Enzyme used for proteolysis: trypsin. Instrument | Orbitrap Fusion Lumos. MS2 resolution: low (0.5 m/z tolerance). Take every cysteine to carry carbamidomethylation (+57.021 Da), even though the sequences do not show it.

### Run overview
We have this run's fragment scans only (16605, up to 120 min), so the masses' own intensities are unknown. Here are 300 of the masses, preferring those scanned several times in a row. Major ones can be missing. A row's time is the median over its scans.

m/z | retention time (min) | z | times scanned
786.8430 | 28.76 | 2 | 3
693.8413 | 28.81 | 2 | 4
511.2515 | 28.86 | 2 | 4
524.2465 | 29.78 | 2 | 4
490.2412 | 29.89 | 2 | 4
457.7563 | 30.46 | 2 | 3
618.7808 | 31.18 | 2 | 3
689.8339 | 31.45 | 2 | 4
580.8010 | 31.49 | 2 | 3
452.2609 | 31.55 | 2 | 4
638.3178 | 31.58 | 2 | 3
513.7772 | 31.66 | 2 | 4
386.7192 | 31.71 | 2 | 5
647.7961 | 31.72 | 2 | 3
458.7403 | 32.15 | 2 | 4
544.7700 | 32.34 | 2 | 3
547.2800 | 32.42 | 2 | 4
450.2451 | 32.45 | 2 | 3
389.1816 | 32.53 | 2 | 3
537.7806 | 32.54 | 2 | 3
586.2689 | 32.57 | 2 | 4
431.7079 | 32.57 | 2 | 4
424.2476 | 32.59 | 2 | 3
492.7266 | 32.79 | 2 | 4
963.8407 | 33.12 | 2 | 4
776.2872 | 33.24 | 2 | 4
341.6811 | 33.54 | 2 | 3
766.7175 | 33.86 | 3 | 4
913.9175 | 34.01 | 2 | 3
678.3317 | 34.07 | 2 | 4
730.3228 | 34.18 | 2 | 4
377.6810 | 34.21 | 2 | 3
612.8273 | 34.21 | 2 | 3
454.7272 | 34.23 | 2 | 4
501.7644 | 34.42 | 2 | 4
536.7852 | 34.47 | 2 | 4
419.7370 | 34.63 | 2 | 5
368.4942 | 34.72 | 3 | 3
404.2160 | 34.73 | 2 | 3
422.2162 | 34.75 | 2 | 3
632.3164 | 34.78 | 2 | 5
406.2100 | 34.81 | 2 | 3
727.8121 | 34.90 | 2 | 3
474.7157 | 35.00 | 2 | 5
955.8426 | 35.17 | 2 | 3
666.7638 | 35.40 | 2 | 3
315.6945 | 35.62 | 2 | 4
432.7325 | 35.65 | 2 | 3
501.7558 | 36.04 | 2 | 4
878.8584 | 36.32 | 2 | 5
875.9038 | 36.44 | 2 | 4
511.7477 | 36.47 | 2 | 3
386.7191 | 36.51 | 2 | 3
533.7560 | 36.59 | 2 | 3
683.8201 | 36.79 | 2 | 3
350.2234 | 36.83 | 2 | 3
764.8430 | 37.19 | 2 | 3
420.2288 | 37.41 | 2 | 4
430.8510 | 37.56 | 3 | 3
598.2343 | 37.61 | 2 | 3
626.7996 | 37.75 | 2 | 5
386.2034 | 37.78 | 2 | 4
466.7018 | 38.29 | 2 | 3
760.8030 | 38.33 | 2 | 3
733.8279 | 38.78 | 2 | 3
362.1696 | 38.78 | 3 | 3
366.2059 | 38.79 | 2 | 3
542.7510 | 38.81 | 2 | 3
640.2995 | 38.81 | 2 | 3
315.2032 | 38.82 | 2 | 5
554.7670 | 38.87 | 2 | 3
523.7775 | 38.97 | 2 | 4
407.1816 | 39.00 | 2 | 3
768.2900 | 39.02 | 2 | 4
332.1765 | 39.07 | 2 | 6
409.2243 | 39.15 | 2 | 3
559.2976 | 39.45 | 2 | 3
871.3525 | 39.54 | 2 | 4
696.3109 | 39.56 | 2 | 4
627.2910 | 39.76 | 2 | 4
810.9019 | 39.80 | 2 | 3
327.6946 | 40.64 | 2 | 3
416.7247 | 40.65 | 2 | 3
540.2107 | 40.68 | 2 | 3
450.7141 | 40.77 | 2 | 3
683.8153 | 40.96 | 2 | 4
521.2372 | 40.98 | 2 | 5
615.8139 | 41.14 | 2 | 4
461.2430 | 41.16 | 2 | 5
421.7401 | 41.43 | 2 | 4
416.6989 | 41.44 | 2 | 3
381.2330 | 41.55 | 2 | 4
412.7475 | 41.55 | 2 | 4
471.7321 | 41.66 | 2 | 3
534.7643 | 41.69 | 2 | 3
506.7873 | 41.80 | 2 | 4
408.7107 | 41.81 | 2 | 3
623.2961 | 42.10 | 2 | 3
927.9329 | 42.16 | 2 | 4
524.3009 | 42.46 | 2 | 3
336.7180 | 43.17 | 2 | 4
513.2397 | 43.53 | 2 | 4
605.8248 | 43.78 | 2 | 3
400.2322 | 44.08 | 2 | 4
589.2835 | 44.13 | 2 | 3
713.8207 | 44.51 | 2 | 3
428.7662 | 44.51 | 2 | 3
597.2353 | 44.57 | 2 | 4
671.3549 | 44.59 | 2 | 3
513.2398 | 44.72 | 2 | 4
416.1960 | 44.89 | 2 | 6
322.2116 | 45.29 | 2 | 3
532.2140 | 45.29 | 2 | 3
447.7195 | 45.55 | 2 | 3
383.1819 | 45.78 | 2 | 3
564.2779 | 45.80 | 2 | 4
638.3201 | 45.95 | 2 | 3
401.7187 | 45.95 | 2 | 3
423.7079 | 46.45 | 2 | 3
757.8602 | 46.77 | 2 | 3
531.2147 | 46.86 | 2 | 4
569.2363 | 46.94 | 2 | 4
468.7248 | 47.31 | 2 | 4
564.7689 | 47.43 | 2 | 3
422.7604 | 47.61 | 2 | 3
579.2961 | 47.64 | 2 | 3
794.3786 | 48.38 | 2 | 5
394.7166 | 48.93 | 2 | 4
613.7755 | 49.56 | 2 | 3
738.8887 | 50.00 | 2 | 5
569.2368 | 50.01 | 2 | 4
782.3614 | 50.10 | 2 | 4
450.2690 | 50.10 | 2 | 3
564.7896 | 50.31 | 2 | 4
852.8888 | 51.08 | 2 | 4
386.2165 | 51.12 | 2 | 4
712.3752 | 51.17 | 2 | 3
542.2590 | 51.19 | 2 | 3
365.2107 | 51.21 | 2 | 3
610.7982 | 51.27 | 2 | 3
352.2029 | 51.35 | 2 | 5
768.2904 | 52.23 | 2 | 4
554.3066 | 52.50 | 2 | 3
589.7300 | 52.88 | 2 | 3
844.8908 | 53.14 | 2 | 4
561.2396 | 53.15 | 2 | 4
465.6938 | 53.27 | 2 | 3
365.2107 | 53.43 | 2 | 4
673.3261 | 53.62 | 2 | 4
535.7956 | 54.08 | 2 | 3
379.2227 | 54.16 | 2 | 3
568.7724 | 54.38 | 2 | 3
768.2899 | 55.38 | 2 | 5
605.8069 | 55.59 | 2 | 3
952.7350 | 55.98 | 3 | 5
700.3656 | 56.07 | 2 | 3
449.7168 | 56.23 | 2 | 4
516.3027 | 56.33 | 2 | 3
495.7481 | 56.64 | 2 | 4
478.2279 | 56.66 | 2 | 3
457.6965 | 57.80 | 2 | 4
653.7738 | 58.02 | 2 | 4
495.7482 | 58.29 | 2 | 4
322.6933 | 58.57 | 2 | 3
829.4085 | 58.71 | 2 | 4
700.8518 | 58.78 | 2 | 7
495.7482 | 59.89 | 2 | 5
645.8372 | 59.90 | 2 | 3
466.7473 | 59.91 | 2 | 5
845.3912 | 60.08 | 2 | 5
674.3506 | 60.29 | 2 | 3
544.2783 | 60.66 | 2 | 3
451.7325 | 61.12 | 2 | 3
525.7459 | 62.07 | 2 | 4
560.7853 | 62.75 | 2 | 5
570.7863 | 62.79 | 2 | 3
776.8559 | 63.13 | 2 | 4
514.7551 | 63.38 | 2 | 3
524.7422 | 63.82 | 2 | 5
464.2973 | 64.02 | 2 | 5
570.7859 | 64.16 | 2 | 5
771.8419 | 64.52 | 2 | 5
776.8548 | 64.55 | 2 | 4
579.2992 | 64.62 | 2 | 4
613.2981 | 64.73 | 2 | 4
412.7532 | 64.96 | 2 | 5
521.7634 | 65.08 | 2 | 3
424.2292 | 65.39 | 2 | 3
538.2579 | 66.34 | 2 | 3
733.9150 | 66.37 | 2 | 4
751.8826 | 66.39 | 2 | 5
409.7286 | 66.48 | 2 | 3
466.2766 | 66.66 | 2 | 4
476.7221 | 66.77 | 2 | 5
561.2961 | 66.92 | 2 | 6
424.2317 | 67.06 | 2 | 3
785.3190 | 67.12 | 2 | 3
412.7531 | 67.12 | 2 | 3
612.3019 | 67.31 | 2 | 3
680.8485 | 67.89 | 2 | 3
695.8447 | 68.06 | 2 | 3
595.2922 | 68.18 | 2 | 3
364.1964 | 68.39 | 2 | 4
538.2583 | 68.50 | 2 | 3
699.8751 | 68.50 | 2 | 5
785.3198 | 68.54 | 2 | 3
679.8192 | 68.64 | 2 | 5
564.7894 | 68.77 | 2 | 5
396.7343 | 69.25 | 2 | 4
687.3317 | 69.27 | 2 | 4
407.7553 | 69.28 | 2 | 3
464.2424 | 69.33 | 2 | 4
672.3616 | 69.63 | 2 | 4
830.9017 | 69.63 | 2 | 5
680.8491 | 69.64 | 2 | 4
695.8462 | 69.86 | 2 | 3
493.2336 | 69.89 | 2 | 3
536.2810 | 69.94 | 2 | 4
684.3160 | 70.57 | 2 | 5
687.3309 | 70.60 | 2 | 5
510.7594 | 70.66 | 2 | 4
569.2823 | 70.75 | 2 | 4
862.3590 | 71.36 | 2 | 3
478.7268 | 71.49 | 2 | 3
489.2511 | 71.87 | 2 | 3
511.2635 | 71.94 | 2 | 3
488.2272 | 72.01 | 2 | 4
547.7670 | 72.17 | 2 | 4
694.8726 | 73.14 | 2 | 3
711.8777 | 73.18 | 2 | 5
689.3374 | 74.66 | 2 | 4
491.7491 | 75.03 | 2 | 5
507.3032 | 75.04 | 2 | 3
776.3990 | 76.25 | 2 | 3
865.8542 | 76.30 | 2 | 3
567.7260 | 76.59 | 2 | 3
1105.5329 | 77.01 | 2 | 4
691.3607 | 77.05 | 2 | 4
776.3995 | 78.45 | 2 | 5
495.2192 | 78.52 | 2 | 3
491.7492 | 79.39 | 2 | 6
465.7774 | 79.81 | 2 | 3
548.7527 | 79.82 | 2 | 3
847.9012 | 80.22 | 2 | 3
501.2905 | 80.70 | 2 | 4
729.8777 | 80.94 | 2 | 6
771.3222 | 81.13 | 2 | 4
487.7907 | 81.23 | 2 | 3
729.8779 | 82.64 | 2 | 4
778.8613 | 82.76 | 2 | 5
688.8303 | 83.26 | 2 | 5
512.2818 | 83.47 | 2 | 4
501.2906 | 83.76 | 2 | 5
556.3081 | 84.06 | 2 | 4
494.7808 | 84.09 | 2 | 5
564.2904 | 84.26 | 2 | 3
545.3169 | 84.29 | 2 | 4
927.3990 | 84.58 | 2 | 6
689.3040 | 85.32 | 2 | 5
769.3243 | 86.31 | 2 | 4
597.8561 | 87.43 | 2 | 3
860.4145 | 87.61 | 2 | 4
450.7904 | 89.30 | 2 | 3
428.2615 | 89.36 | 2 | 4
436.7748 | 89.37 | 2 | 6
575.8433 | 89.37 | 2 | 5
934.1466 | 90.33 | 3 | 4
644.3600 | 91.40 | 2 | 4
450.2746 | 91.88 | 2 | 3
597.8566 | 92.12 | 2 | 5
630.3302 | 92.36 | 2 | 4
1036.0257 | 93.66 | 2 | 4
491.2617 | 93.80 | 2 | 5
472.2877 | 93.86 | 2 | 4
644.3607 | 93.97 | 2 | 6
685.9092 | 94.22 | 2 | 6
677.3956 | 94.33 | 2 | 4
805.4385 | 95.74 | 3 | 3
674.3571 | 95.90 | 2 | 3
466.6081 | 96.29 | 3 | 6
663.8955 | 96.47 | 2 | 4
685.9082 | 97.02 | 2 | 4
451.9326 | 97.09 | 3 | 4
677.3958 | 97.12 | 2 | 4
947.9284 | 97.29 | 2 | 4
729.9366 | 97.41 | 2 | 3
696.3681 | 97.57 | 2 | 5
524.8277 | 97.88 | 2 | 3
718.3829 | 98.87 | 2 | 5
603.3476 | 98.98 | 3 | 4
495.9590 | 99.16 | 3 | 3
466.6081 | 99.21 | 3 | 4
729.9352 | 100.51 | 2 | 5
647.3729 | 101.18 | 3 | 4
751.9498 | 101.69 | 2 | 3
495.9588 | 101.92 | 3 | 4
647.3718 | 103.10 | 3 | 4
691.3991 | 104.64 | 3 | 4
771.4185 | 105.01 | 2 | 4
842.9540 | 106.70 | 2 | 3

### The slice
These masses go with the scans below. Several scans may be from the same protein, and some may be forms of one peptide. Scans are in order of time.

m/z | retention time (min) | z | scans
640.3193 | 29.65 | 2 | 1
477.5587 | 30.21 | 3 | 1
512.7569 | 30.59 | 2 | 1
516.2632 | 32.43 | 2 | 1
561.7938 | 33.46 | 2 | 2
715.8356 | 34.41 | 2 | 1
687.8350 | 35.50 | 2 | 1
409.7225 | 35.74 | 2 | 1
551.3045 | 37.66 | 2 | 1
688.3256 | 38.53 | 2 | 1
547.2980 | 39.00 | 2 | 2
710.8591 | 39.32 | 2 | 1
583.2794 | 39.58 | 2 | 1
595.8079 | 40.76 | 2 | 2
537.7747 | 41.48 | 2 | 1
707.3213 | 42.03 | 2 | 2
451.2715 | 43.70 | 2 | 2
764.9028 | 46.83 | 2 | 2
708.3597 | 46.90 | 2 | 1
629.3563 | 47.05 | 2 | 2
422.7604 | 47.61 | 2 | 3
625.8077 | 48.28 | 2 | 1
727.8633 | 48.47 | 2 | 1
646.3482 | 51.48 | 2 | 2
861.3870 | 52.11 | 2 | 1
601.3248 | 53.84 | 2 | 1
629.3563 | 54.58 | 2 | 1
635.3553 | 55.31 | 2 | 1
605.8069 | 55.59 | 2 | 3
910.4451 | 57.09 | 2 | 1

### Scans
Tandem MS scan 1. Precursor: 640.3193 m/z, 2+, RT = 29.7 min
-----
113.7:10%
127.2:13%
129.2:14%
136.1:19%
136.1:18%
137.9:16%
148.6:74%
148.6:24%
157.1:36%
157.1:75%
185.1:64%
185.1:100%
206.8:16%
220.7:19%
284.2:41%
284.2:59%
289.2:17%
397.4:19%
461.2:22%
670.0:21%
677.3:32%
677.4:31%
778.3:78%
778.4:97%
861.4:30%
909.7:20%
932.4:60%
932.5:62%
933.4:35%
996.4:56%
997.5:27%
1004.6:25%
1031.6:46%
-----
ID: AIVAM[Oxidation]TESGGTAR, 99%
Peaks accounted for:
m/z 185.1: b2
m/z 778.4: y8
m/z 157.1: a2
m/z 284.2: b3
m/z 996.4: y10
m/z 677.3: y7
m/z 997.5: y10+i
m/z 461.2: y5

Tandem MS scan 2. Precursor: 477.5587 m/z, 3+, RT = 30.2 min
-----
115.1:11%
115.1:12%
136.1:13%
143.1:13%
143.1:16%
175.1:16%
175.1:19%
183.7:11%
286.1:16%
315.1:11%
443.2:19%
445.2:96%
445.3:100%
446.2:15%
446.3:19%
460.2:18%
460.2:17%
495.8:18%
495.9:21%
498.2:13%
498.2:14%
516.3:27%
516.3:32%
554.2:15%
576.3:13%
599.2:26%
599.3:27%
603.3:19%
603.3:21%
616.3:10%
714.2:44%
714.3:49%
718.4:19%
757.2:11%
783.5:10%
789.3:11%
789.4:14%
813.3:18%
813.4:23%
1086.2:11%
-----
ID: QDAQQAADSAGAAAR, 99%
Peaks accounted for:
m/z 445.3: y5
m/z 516.3: y6
m/z 603.3: y7
m/z 718.4: y8
m/z 443.2: b4
m/z 175.1: y1
m/z 286.1: b5^2
m/z 554.2: b5-NH3
m/z 446.2: y5+i
m/z 498.2: y6-H2O
m/z 789.4: y9
m/z 315.1: b3

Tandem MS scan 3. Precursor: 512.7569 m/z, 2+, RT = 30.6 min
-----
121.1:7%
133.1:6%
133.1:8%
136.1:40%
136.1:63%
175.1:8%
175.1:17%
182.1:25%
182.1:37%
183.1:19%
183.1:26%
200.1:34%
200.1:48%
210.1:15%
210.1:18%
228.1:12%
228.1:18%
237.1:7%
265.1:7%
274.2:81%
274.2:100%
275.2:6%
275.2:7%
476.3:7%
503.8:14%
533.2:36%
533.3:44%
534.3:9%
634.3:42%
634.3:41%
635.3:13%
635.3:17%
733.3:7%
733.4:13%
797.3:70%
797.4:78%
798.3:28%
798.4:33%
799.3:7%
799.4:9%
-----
ID: QVYTGSDVR, 99%
Peaks accounted for:
m/z 274.2: y2
m/z 797.4: y7
m/z 136.1: immonium Y
m/z 200.1: a2
m/z 533.3: y5
m/z 634.3: y6
m/z 798.3: y7+i
m/z 210.1: b2-H2O
m/z 228.1: b2
m/z 175.1: y1
m/z 503.8: precursor-H2O^2
m/z 733.4: b7-H2O
m/z 534.3: y5+i
m/z 476.3: y4

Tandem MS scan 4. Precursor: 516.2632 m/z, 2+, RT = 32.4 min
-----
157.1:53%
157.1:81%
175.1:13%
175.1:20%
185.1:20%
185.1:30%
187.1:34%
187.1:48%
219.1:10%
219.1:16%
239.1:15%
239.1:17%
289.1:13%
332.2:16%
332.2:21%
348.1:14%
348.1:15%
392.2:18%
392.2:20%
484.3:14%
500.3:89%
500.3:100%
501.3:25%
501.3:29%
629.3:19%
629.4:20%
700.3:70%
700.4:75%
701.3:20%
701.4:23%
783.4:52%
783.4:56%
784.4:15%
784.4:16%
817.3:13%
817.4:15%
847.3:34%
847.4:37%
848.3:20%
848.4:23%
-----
ID: AIM[Oxidation]AEPVER, 99%
Peaks accounted for:
m/z 500.3: y4
m/z 700.4: y6
m/z 157.1: a2 or y1-H2O
m/z 847.4: y7
m/z 185.1: b2
m/z 501.3: y4+i
m/z 332.2: b3
m/z 848.3: y7+i
m/z 629.4: y5
m/z 175.1: y1
m/z 701.3: y6+i

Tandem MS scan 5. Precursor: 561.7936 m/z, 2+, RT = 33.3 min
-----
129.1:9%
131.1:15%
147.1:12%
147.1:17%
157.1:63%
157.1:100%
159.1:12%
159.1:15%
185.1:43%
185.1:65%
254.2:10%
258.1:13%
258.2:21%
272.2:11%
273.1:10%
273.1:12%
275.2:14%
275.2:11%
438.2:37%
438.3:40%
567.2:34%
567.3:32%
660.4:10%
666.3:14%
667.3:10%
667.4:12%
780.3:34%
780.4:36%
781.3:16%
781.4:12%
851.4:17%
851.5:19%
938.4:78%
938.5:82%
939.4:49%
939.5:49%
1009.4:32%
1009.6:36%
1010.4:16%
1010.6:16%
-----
ID: LASANVEYQK, 99%
Peaks accounted for:
m/z 157.1: a2
m/z 938.5: y8
m/z 185.1: b2
m/z 939.4: y8+i
m/z 438.3: y3
m/z 1009.6: y9
m/z 780.4: y6
m/z 567.2: y4
m/z 258.2: y2-NH3
m/z 851.5: y7
m/z 147.1: y1
m/z 781.3: y6+i
m/z 1010.4: y9+i
m/z 666.3: y5
m/z 275.2: y2
m/z 272.2: b3
m/z 254.2: b3-H2O
m/z 129.1: y1-H2O

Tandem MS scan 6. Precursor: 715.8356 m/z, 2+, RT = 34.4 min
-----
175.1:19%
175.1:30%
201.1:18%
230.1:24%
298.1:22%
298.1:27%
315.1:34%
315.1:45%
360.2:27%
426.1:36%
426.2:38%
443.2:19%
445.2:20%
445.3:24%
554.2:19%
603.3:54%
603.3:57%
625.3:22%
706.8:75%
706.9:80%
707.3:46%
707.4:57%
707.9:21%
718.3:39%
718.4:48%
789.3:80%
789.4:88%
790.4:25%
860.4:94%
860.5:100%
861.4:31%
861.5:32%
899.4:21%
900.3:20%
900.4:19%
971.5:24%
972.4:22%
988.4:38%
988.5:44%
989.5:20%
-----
Same neutral mass as scan 2, at another charge, but 4 min later. Recurring here: scan 2's b3, b4, y1, y5, y7, y8 and y9.
ID: QDAQQAADSAGAAAR, 99%
Peaks accounted for:
m/z 860.5: y10
m/z 789.4: y9
m/z 706.9: precursor-H2O^2
m/z 603.3: y7
m/z 718.4: y8
m/z 315.1: b3
m/z 988.5: y11
m/z 426.2: b4-NH3
m/z 861.4: y10+i
m/z 175.1: y1
m/z 298.1: b3-NH3
m/z 790.4: y9+i
m/z 971.5: y11-NH3
m/z 445.3: y5
m/z 625.3: b6-NH3
m/z 989.5: y11+i
m/z 443.2: b4
m/z 554.2: b5-NH3

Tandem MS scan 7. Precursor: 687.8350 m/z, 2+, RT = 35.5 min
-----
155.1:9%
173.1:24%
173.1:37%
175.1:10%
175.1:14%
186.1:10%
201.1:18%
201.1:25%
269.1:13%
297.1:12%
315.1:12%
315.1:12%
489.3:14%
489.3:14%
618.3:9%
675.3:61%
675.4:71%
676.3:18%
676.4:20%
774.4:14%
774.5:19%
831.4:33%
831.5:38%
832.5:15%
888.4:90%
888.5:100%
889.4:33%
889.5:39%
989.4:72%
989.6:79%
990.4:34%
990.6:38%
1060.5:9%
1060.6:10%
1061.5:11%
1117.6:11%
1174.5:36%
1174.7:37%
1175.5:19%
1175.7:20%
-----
ID: AEGGATGGVGENLSR, 99%
Peaks accounted for:
m/z 888.5: y9
m/z 989.6: y10
m/z 675.4: y6
m/z 831.5: y8
m/z 173.1: a2
m/z 1174.7: y13
m/z 990.4: y10+i
m/z 889.4: y9+i
m/z 201.1: b2
m/z 1175.5: y13+i
m/z 774.5: y7
m/z 676.3: y6+i
m/z 832.5: y8+i
m/z 489.3: y4
m/z 175.1: y1
m/z 297.1: b4-H2O
m/z 315.1: b4
m/z 1117.6: y12
m/z 1060.6: y11
m/z 618.3: y5

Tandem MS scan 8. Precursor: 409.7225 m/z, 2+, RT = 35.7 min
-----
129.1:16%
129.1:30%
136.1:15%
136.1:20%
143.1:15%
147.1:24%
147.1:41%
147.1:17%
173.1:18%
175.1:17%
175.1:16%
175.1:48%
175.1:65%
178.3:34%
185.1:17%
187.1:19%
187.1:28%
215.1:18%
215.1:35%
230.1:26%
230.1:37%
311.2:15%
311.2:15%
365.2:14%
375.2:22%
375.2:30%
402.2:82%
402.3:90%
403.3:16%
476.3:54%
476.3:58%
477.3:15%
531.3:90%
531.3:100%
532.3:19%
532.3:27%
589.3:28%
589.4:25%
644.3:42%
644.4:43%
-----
ID: SSLEGGLR, 85%
Peaks accounted for:
m/z 531.3: y5
m/z 402.3: y4
m/z 644.4: y6
m/z 147.1: a2
m/z 532.3: y5+i
m/z 175.1: b2 or y1
m/z 403.3: y4+i

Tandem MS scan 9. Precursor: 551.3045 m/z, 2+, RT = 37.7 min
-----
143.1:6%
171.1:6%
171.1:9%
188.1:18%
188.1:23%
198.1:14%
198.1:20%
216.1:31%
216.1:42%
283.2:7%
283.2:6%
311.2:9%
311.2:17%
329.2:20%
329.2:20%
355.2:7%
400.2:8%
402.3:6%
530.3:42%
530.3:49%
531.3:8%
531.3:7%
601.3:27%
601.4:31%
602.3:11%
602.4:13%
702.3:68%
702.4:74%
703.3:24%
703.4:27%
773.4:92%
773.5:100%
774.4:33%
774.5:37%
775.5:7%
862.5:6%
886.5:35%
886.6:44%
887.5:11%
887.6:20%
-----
ID: NTLATAGAVAGR, 99%
Peaks accounted for:
m/z 773.5: y9
m/z 702.4: y8
m/z 530.3: y6
m/z 886.6: y10
m/z 216.1: b2
m/z 774.4: y9+i
m/z 601.4: y7
m/z 703.3: y8+i
m/z 188.1: a2
m/z 329.2: b3
m/z 198.1: b2-H2O
m/z 311.2: b3-H2O
m/z 602.3: y7+i
m/z 887.5: y10+i
m/z 531.3: y6+i
m/z 400.2: b4
m/z 402.3: y4

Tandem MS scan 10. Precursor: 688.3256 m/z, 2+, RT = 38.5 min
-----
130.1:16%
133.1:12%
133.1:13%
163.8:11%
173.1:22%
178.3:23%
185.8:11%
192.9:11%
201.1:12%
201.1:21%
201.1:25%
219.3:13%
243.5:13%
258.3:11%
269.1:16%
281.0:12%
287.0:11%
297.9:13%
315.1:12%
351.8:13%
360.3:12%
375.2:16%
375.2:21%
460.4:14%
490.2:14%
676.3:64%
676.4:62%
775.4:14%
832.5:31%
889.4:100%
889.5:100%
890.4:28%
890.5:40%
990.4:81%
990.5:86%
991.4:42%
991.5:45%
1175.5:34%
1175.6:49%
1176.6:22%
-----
ID: AEGGATGGVGEN[Deamidated]LSR, 98%
Peaks accounted for:
m/z 889.5: y9
m/z 990.5: y10
m/z 676.3: y6
m/z 1175.6: y13
m/z 991.4: y10+i
m/z 832.5: y8
m/z 890.4: y9+i
m/z 201.1: b2
m/z 1176.6: y13+i
m/z 173.1: a2
m/z 375.2: y3
m/z 775.4: y7
m/z 490.2: y4
m/z 315.1: b4

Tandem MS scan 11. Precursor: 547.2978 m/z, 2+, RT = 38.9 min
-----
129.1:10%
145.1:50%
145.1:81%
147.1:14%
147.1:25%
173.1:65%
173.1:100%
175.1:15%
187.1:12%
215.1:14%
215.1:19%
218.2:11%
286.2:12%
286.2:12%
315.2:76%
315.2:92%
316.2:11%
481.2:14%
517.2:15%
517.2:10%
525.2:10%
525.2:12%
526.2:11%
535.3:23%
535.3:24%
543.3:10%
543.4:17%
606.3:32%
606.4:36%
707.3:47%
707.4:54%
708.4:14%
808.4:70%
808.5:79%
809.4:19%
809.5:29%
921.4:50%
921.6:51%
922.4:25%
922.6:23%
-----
ID: TALTTAGYPAK, 99%
Peaks accounted for:
m/z 173.1: b2
m/z 315.2: y3
m/z 145.1: a2
m/z 808.5: y8
m/z 707.4: y7
m/z 921.6: y9
m/z 606.4: y6
m/z 922.4: y9+i
m/z 147.1: y1
m/z 535.3: y5
m/z 809.4: y8+i
m/z 708.4: y7+i
m/z 286.2: b3
m/z 218.2: y2
m/z 129.1: y1-H2O

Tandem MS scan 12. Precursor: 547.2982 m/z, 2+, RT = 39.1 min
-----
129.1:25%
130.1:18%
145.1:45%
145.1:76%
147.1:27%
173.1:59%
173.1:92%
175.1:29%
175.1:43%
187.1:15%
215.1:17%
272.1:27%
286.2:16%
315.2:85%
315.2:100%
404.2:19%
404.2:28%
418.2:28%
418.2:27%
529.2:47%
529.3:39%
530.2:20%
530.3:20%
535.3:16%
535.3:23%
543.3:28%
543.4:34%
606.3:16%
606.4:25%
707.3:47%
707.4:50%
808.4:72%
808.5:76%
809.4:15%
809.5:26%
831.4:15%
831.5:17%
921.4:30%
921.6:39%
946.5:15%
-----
Same precursor as scan 11 and at about the same time. The peaks in common include scan 11's b3, y1, y3, y5, y6, y7, y8 and y9.
ID: TALTTAGYPAK, 99%
Peaks accounted for:
m/z 315.2: y3
m/z 173.1: b2
m/z 145.1: a2
m/z 808.5: y8
m/z 707.4: y7
m/z 921.6: y9
m/z 147.1: y1
m/z 606.4: y6
m/z 129.1: y1-H2O
m/z 535.3: y5
m/z 286.2: b3
m/z 809.4: y8+i

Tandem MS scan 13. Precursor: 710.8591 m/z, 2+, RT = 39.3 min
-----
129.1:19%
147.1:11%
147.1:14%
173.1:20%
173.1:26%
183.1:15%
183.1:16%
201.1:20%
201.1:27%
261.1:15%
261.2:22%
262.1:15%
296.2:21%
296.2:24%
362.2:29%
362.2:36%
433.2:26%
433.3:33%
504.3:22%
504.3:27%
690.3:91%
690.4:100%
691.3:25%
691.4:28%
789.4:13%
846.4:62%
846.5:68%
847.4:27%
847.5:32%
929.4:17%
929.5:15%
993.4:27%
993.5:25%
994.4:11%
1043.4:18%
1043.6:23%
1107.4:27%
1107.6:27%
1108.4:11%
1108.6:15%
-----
ID: VTLNM[Oxidation]GVGEAATNK, 99%
Peaks accounted for:
m/z 690.4: y7
m/z 846.5: y9
m/z 362.2: y3
m/z 433.3: y4
m/z 504.3: y5
m/z 847.4: y9+i
m/z 1107.6: y11
m/z 201.1: b2
m/z 993.4: y10
m/z 173.1: a2
m/z 691.3: y7+i
m/z 296.2: b3-H2O
m/z 261.2: y2
m/z 129.1: y1-H2O
m/z 183.1: b2-H2O
m/z 147.1: y1
m/z 789.4: y8
m/z 1108.4: y11+i

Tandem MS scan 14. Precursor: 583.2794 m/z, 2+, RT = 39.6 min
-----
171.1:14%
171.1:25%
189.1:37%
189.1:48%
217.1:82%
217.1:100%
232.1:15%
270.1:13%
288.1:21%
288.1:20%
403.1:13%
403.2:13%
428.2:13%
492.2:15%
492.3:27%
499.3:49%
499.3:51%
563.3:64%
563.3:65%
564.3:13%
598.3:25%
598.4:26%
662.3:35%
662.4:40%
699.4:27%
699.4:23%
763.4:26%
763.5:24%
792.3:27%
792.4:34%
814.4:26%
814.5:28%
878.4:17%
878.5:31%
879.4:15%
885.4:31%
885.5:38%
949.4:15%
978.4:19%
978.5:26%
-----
ID: TDADTVALM[Oxidation]GR, 99%
Peaks accounted for:
m/z 217.1: b2
m/z 563.3: y5
m/z 189.1: a2
m/z 662.4: y6
m/z 878.5: y8
m/z 492.3: y4
m/z 763.4: y7
m/z 288.1: b3
m/z 949.4: y9
m/z 232.1: y2
m/z 879.4: y8+i
m/z 403.1: b4
m/z 270.1: b3-H2O
m/z 564.3: y5+i

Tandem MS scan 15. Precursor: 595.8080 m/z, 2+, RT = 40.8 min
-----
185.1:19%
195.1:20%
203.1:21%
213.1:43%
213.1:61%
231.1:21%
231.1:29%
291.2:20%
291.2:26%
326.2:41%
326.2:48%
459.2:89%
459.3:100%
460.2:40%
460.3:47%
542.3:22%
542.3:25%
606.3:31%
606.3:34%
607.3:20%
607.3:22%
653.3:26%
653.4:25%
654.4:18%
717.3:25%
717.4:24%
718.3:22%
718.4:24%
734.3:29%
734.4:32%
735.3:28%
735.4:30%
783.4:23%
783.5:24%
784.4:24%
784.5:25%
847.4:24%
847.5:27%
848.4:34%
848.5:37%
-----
ID: ETLLQM[Oxidation]PAGSK, 99%
Peaks accounted for:
m/z 459.3: y5
m/z 213.1: b2-H2O
m/z 326.2: b3-H2O
m/z 460.2: y5+i
m/z 606.3: y6
m/z 734.4: y7
m/z 231.1: b2
m/z 847.5: y8
m/z 291.2: y3
m/z 717.3: y7-NH3
m/z 203.1: a2

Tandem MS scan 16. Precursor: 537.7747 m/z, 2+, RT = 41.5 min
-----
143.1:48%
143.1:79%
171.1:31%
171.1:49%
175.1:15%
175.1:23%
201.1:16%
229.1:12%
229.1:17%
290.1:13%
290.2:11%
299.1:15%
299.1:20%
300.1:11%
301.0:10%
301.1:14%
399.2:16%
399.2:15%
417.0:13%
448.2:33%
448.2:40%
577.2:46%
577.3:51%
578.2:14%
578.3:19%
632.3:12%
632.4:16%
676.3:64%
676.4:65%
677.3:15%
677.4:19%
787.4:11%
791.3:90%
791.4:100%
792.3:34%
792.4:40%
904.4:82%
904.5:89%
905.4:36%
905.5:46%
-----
ID: AVIDVEGSER, 99%
Peaks accounted for:
m/z 791.4: y7
m/z 904.5: y8
m/z 143.1: a2
m/z 676.4: y6
m/z 577.3: y5
m/z 171.1: b2
m/z 448.2: y4
m/z 905.4: y8+i
m/z 792.3: y7+i
m/z 175.1: y1
m/z 399.2: b4
m/z 677.3: y6+i
m/z 578.2: y5+i

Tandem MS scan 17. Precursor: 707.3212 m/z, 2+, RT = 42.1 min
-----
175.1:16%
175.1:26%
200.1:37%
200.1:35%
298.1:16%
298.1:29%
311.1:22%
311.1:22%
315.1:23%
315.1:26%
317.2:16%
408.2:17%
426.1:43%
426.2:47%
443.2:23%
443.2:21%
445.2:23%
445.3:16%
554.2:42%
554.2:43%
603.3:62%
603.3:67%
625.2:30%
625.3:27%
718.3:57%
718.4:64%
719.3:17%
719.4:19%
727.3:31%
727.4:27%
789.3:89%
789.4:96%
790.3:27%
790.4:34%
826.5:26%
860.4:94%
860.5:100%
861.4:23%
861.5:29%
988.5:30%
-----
Compared with scan 2, this peptide measures about 17.03 Da lighter. Shared peaks include scan 2's y1, y5, y7, y8 and y9. Shifted by that mass: that scan's b3 to 298.1, b4 to 426.2.
ID: [Gln->pyro-Glu]-QDAQQAADSAGAAAR, 99%
Peaks accounted for:
m/z 860.5: y10
m/z 789.4: y9
m/z 603.3: y7
m/z 718.4: y8
m/z 426.2: b4
m/z 554.2: b5
m/z 988.5: y11
m/z 625.2: b6
m/z 298.1: b3
m/z 790.3: y9+i
m/z 175.1: y1
m/z 445.2: y5
m/z 861.4: y10+i
m/z 719.3: y8+i
m/z 408.2: b4-H2O
m/z 317.2: y3

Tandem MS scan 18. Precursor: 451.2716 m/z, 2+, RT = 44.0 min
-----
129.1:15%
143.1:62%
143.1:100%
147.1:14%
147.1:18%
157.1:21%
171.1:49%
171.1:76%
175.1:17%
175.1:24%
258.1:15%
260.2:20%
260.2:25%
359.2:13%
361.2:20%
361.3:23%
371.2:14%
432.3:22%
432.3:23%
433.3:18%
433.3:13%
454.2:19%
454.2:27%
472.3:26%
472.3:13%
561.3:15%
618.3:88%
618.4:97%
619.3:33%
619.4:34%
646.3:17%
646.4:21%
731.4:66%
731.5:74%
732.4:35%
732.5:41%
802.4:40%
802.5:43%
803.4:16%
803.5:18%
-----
ID: VAIGEATLK, 99%
Peaks accounted for:
m/z 143.1: a2
m/z 618.4: y6
m/z 171.1: b2
m/z 731.5: y7
m/z 802.5: y8
m/z 732.4: y7+i
m/z 619.3: y6+i
m/z 260.2: y2
m/z 432.3: y4
m/z 361.3: y3
m/z 147.1: y1
m/z 803.4: y8+i
m/z 561.3: y5
m/z 129.1: y1-H2O

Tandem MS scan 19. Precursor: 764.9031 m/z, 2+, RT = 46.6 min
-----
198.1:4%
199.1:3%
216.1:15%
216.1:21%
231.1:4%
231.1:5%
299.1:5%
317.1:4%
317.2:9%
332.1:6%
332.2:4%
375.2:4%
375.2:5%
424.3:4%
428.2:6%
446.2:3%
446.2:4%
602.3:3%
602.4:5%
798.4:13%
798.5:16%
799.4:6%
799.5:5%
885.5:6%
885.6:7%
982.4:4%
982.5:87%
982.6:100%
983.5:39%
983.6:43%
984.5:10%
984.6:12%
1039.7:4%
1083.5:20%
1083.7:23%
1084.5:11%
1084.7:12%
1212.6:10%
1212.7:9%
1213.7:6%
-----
ID: TNTETPSPVQVVTR, 99%
Peaks accounted for:
m/z 982.6: y9
m/z 983.5: y9+i
m/z 1083.7: y10
m/z 216.1: b2
m/z 798.5: y7
m/z 1084.5: y10+i
m/z 1212.6: y11
m/z 317.2: b3
m/z 885.6: y8
m/z 799.4: y7+i
m/z 428.2: b4-H2O
m/z 602.4: y5
m/z 375.2: y3
m/z 299.1: b3-H2O
m/z 198.1: b2-H2O
m/z 446.2: b4

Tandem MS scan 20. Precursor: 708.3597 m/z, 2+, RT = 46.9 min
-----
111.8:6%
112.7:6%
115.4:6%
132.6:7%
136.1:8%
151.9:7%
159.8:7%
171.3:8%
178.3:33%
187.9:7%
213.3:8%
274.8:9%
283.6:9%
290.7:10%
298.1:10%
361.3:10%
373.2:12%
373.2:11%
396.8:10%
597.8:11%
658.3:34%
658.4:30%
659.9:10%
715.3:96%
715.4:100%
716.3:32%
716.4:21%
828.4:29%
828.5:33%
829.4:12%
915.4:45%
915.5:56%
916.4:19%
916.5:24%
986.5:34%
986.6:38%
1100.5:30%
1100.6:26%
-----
ID: DSLNASLGPTSPTR, 99%
Peaks accounted for:
m/z 715.4: y7
m/z 915.5: y9
m/z 986.6: y10
m/z 658.3: y6
m/z 828.5: y8
m/z 716.3: y7+i
m/z 1100.5: y11
m/z 916.4: y9+i
m/z 373.2: y3
m/z 829.4: y8+i
m/z 298.1: b3-H2O

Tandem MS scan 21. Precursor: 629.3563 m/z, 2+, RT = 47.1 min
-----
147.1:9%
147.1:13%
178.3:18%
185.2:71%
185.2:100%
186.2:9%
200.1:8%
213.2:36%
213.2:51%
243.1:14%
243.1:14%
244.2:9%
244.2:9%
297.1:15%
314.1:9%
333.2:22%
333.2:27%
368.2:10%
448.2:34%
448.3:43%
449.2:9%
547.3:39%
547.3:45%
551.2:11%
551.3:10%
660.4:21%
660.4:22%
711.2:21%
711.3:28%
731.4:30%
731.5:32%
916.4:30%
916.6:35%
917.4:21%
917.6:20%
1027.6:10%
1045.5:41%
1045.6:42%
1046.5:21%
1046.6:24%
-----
ID: VLEGQAIVDSVK, 99%
Peaks accounted for:
m/z 185.2: a2
m/z 213.2: b2
m/z 547.3: y5
m/z 448.3: y4
m/z 1045.6: y10
m/z 916.6: y9
m/z 731.5: y7
m/z 711.3: b7
m/z 333.2: y3
m/z 660.4: y6
m/z 1046.5: y10+i
m/z 917.4: y9+i
m/z 147.1: y1
m/z 1027.6: y10-H2O
m/z 449.2: y4+i
m/z 314.1: a3
m/z 200.1: b4^2

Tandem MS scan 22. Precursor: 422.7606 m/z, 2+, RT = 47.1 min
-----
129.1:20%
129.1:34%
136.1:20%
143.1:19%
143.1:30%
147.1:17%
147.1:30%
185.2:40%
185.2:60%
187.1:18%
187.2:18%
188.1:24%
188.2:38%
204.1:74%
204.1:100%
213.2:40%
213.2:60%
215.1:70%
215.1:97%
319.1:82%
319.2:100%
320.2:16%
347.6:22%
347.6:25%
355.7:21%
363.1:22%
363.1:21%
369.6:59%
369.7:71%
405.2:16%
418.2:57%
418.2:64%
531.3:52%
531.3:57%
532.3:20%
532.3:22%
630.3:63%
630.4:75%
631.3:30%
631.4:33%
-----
ID: TLVLVN[Deamidated]GK, 98%
Peaks accounted for:
m/z 204.1: y2
m/z 319.2: y3
m/z 215.1: b2
m/z 630.4: y6
m/z 418.2: y4
m/z 531.3: y5
m/z 129.1: y1-H2O
m/z 631.3: y6+i
m/z 147.1: y1
m/z 532.3: y5+i
m/z 187.1: a2 or y2-NH3

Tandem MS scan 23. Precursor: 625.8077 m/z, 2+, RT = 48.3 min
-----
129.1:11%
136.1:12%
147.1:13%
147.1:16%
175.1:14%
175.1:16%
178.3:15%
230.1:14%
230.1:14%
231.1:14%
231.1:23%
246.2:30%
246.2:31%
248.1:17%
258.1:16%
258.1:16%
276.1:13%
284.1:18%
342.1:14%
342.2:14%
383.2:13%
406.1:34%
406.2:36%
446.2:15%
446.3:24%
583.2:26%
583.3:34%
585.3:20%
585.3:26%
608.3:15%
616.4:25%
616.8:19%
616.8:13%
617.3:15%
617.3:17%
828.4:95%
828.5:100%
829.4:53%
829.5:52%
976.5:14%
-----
ID: QFM[Oxidation]PDAVAEVK, 99%
Peaks accounted for:
m/z 828.5: y8
m/z 829.4: y8+i
m/z 406.2: b3-NH3
m/z 246.2: y2
m/z 616.4: y6
m/z 446.3: y4
m/z 616.8: precursor-H2O^2
m/z 248.1: a2
m/z 147.1: y1
m/z 258.1: b2-H2O
m/z 276.1: b2
m/z 129.1: y1-H2O

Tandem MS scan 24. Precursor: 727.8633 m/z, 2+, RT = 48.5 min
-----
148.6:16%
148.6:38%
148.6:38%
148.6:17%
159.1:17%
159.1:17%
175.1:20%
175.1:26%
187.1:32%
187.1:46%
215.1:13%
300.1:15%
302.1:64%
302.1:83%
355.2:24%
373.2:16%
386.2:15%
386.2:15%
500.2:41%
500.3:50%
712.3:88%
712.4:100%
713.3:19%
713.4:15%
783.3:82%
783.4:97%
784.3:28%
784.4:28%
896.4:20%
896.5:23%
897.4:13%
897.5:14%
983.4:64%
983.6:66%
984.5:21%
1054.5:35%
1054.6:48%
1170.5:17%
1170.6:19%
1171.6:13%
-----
ID: SVDVASIAPDNPNR, 99%
Peaks accounted for:
m/z 712.4: y6
m/z 783.4: y7
m/z 302.1: b3
m/z 983.6: y9
m/z 500.3: y4
m/z 1054.6: y10
m/z 187.1: b2
m/z 784.3: y7+i
m/z 175.1: y1
m/z 896.5: y8
m/z 984.5: y9+i
m/z 713.3: y6+i
m/z 159.1: a2
m/z 373.2: a4
m/z 386.2: y3
m/z 897.4: y8+i

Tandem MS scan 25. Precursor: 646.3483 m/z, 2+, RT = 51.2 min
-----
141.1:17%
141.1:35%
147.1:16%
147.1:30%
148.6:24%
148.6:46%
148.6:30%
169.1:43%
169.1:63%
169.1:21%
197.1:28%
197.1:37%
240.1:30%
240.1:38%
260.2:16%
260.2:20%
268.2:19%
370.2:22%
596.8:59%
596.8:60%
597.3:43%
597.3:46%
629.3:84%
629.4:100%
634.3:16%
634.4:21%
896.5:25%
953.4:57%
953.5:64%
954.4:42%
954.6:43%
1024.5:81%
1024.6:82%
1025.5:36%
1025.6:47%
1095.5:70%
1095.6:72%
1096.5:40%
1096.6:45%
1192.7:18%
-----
ID: VPAAGFDATTTLK, 99%
Peaks accounted for:
m/z 1024.6: y10
m/z 1095.6: y11
m/z 953.5: y9
m/z 169.1: a2
m/z 596.8: y12^2
m/z 954.4: y9+i
m/z 1096.5: y11+i
m/z 240.1: a3
m/z 197.1: b2
m/z 1025.5: y10+i
m/z 147.1: y1
m/z 896.5: y8
m/z 634.4: y6
m/z 260.2: y2
m/z 268.2: b3
m/z 1192.7: y12

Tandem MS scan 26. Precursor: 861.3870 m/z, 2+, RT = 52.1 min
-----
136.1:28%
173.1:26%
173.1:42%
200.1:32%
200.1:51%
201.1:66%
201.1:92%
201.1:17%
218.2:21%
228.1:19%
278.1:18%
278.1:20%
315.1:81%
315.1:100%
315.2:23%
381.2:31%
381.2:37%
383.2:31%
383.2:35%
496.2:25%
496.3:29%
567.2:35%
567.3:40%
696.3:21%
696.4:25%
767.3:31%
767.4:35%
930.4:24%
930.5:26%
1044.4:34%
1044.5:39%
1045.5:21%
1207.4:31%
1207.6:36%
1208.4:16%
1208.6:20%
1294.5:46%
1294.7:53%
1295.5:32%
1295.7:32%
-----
ID: AENLSYNYAEADYAK, 99%
Peaks accounted for:
m/z 315.1: b3
m/z 201.1: b2
m/z 1294.7: y11
m/z 200.1: y2-H2O
m/z 173.1: a2
m/z 567.3: y5
m/z 1044.5: y9
m/z 381.2: y3
m/z 1207.6: y10
m/z 767.4: y7
m/z 1295.5: y11+i
m/z 496.3: y4
m/z 136.1: immonium Y
m/z 930.5: y8
m/z 696.4: y6
m/z 218.2: y2
m/z 1045.5: y9+i
m/z 1208.4: y10+i

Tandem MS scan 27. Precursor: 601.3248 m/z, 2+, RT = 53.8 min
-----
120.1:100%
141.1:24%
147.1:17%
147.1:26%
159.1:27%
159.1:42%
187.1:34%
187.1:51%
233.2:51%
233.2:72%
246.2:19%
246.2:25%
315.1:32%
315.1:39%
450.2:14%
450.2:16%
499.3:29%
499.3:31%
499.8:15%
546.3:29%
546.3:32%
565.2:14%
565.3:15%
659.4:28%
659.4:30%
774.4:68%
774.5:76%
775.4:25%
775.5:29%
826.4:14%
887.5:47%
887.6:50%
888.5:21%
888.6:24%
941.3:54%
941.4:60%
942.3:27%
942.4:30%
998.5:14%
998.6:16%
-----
ID: GEQLDINSVVK, 99%
Peaks accounted for:
m/z 774.5: y7
m/z 187.1: b2
m/z 887.6: y8
m/z 159.1: a2
m/z 315.1: b3
m/z 546.3: y5
m/z 659.4: y6
m/z 499.3: y9-H2O^2
m/z 147.1: y1
m/z 775.4: y7+i
m/z 246.2: y2
m/z 888.5: y8+i
m/z 998.6: y9-NH3

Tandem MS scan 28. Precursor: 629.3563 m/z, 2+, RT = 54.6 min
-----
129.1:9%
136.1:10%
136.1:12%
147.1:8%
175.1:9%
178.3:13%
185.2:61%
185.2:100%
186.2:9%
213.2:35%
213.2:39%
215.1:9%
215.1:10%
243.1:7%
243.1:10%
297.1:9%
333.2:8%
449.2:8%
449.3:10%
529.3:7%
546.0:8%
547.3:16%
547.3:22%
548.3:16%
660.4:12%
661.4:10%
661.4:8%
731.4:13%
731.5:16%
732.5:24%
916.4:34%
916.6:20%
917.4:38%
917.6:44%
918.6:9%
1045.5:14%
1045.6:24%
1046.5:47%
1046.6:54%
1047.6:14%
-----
The same precursor as scan 21, but 8 min later. Shared peaks include that scan's b2, y1, y3, y5, y6, y7, y9 and y10.
ID: VLEGQAIVDSVK, 99%
Peaks accounted for:
m/z 185.2: a2
m/z 213.2: b2
m/z 916.4: y9
m/z 1045.6: y10
m/z 547.3: y5
m/z 731.5: y7
m/z 660.4: y6
m/z 129.1: y1-H2O
m/z 333.2: y3
m/z 147.1: y1
m/z 529.3: y5-H2O

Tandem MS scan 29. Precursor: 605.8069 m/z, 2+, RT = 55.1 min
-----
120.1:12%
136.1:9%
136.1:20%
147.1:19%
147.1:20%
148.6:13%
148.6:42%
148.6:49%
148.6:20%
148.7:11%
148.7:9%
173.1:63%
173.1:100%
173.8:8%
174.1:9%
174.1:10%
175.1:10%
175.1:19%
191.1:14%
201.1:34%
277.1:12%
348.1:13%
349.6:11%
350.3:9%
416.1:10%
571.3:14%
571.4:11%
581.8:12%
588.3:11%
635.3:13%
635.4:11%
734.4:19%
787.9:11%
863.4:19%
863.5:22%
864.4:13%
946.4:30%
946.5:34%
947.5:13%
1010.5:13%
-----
ID: SLM[Oxidation]EVM[Oxidation]ELVK, 99%
Peaks accounted for:
m/z 173.1: a2
m/z 201.1: b2
m/z 863.5: y7
m/z 147.1: y1
m/z 734.4: y6
m/z 864.4: y7+i
m/z 1010.5: y8
m/z 348.1: b3
m/z 635.3: y5

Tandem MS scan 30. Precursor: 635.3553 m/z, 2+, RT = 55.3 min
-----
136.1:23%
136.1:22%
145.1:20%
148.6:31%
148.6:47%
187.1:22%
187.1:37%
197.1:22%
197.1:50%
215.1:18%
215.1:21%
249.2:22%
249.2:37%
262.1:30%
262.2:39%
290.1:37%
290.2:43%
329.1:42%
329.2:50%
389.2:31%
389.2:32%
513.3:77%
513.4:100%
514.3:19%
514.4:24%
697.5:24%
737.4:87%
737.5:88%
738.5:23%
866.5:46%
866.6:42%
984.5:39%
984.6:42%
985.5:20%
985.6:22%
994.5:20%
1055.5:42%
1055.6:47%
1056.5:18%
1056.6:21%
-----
ID: ITAGDDLAPGVLK, 90%
Peaks accounted for:
m/z 513.4: y5
m/z 197.1: b2-H2O
m/z 1055.6: y11
m/z 984.6: y10
m/z 187.1: a2
m/z 697.5: y7
m/z 215.1: b2
m/z 985.5: y10+i
m/z 514.3: y5+i
m/z 1056.5: y11+i

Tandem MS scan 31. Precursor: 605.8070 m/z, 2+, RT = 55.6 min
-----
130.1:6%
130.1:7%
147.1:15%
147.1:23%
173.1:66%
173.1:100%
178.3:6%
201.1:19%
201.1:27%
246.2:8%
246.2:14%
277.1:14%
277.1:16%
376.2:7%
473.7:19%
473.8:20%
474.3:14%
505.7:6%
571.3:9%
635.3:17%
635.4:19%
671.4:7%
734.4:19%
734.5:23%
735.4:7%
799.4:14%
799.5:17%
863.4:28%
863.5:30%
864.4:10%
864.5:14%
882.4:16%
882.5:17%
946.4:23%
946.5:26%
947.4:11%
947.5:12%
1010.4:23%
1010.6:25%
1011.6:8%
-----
Same precursor as scan 29. Recurring here: that scan's b2, y1, y5, y6, y7 and y8.
ID: SLM[Oxidation]EVM[Oxidation]ELVK, 99%
Peaks accounted for:
m/z 173.1: a2
m/z 863.5: y7
m/z 201.1: b2
m/z 1010.6: y8
m/z 734.5: y6
m/z 147.1: y1
m/z 635.4: y5
m/z 246.2: y2
m/z 864.4: y7+i
m/z 1011.6: y8+i
m/z 130.1: y1-NH3
m/z 735.4: y6+i
m/z 505.7: y8^2

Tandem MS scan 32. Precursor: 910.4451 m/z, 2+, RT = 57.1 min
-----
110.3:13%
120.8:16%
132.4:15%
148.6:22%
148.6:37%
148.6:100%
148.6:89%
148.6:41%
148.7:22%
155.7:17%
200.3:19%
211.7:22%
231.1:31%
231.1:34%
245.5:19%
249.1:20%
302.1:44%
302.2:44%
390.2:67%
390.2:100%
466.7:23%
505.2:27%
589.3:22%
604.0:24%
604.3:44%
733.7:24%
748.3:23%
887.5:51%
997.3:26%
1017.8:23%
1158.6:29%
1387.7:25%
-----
ID: FTAITEGVNPADVDGTGR, 90%
Peaks accounted for:
m/z 390.2: y4
m/z 887.5: y9
m/z 302.1: b3-H2O
m/z 604.3: y6
m/z 231.1: b2-H2O
m/z 505.2: y5
m/z 1387.7: y14
m/z 249.1: b2

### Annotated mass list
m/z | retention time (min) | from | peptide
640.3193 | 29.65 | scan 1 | AIVAM[Oxidation]TESGGTAR
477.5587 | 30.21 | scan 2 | QDAQQAADSAGAAAR
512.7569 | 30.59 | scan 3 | QVYTGSDVR
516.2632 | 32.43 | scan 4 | AIM[Oxidation]AEPVER
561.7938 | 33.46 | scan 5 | LASANVEYQK
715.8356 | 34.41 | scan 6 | QDAQQAADSAGAAAR
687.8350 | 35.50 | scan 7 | AEGGATGGVGENLSR
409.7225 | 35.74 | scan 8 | SSLEGGLR
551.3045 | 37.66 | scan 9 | NTLATAGAVAGR
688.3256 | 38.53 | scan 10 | AEGGATGGVGEN[Deamidated]LSR
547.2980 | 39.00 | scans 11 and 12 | TALTTAGYPAK
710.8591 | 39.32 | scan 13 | VTLNM[Oxidation]GVGEAATNK
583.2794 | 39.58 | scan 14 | TDADTVALM[Oxidation]GR
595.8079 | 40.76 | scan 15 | ETLLQM[Oxidation]PAGSK
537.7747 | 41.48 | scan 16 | AVIDVEGSER
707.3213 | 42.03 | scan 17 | [Gln->pyro-Glu]-QDAQQAADSAGAAAR
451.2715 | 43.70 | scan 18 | VAIGEATLK
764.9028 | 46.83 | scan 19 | TNTETPSPVQVVTR
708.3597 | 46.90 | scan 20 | DSLNASLGPTSPTR
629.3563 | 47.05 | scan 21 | VLEGQAIVDSVK
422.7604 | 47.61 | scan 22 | TLVLVN[Deamidated]GK
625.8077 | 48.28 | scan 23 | QFM[Oxidation]PDAVAEVK
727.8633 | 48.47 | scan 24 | SVDVASIAPDNPNR
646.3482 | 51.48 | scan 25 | VPAAGFDATTTLK
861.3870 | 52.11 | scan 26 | AENLSYNYAEADYAK
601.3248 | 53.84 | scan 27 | GEQLDINSVVK
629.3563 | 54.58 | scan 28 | VLEGQAIVDSVK
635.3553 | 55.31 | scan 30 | ITAGDDLAPGVLK
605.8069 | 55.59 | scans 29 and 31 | SLM[Oxidation]EVM[Oxidation]ELVK
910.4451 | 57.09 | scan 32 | FTAITEGVNPADVDGTGR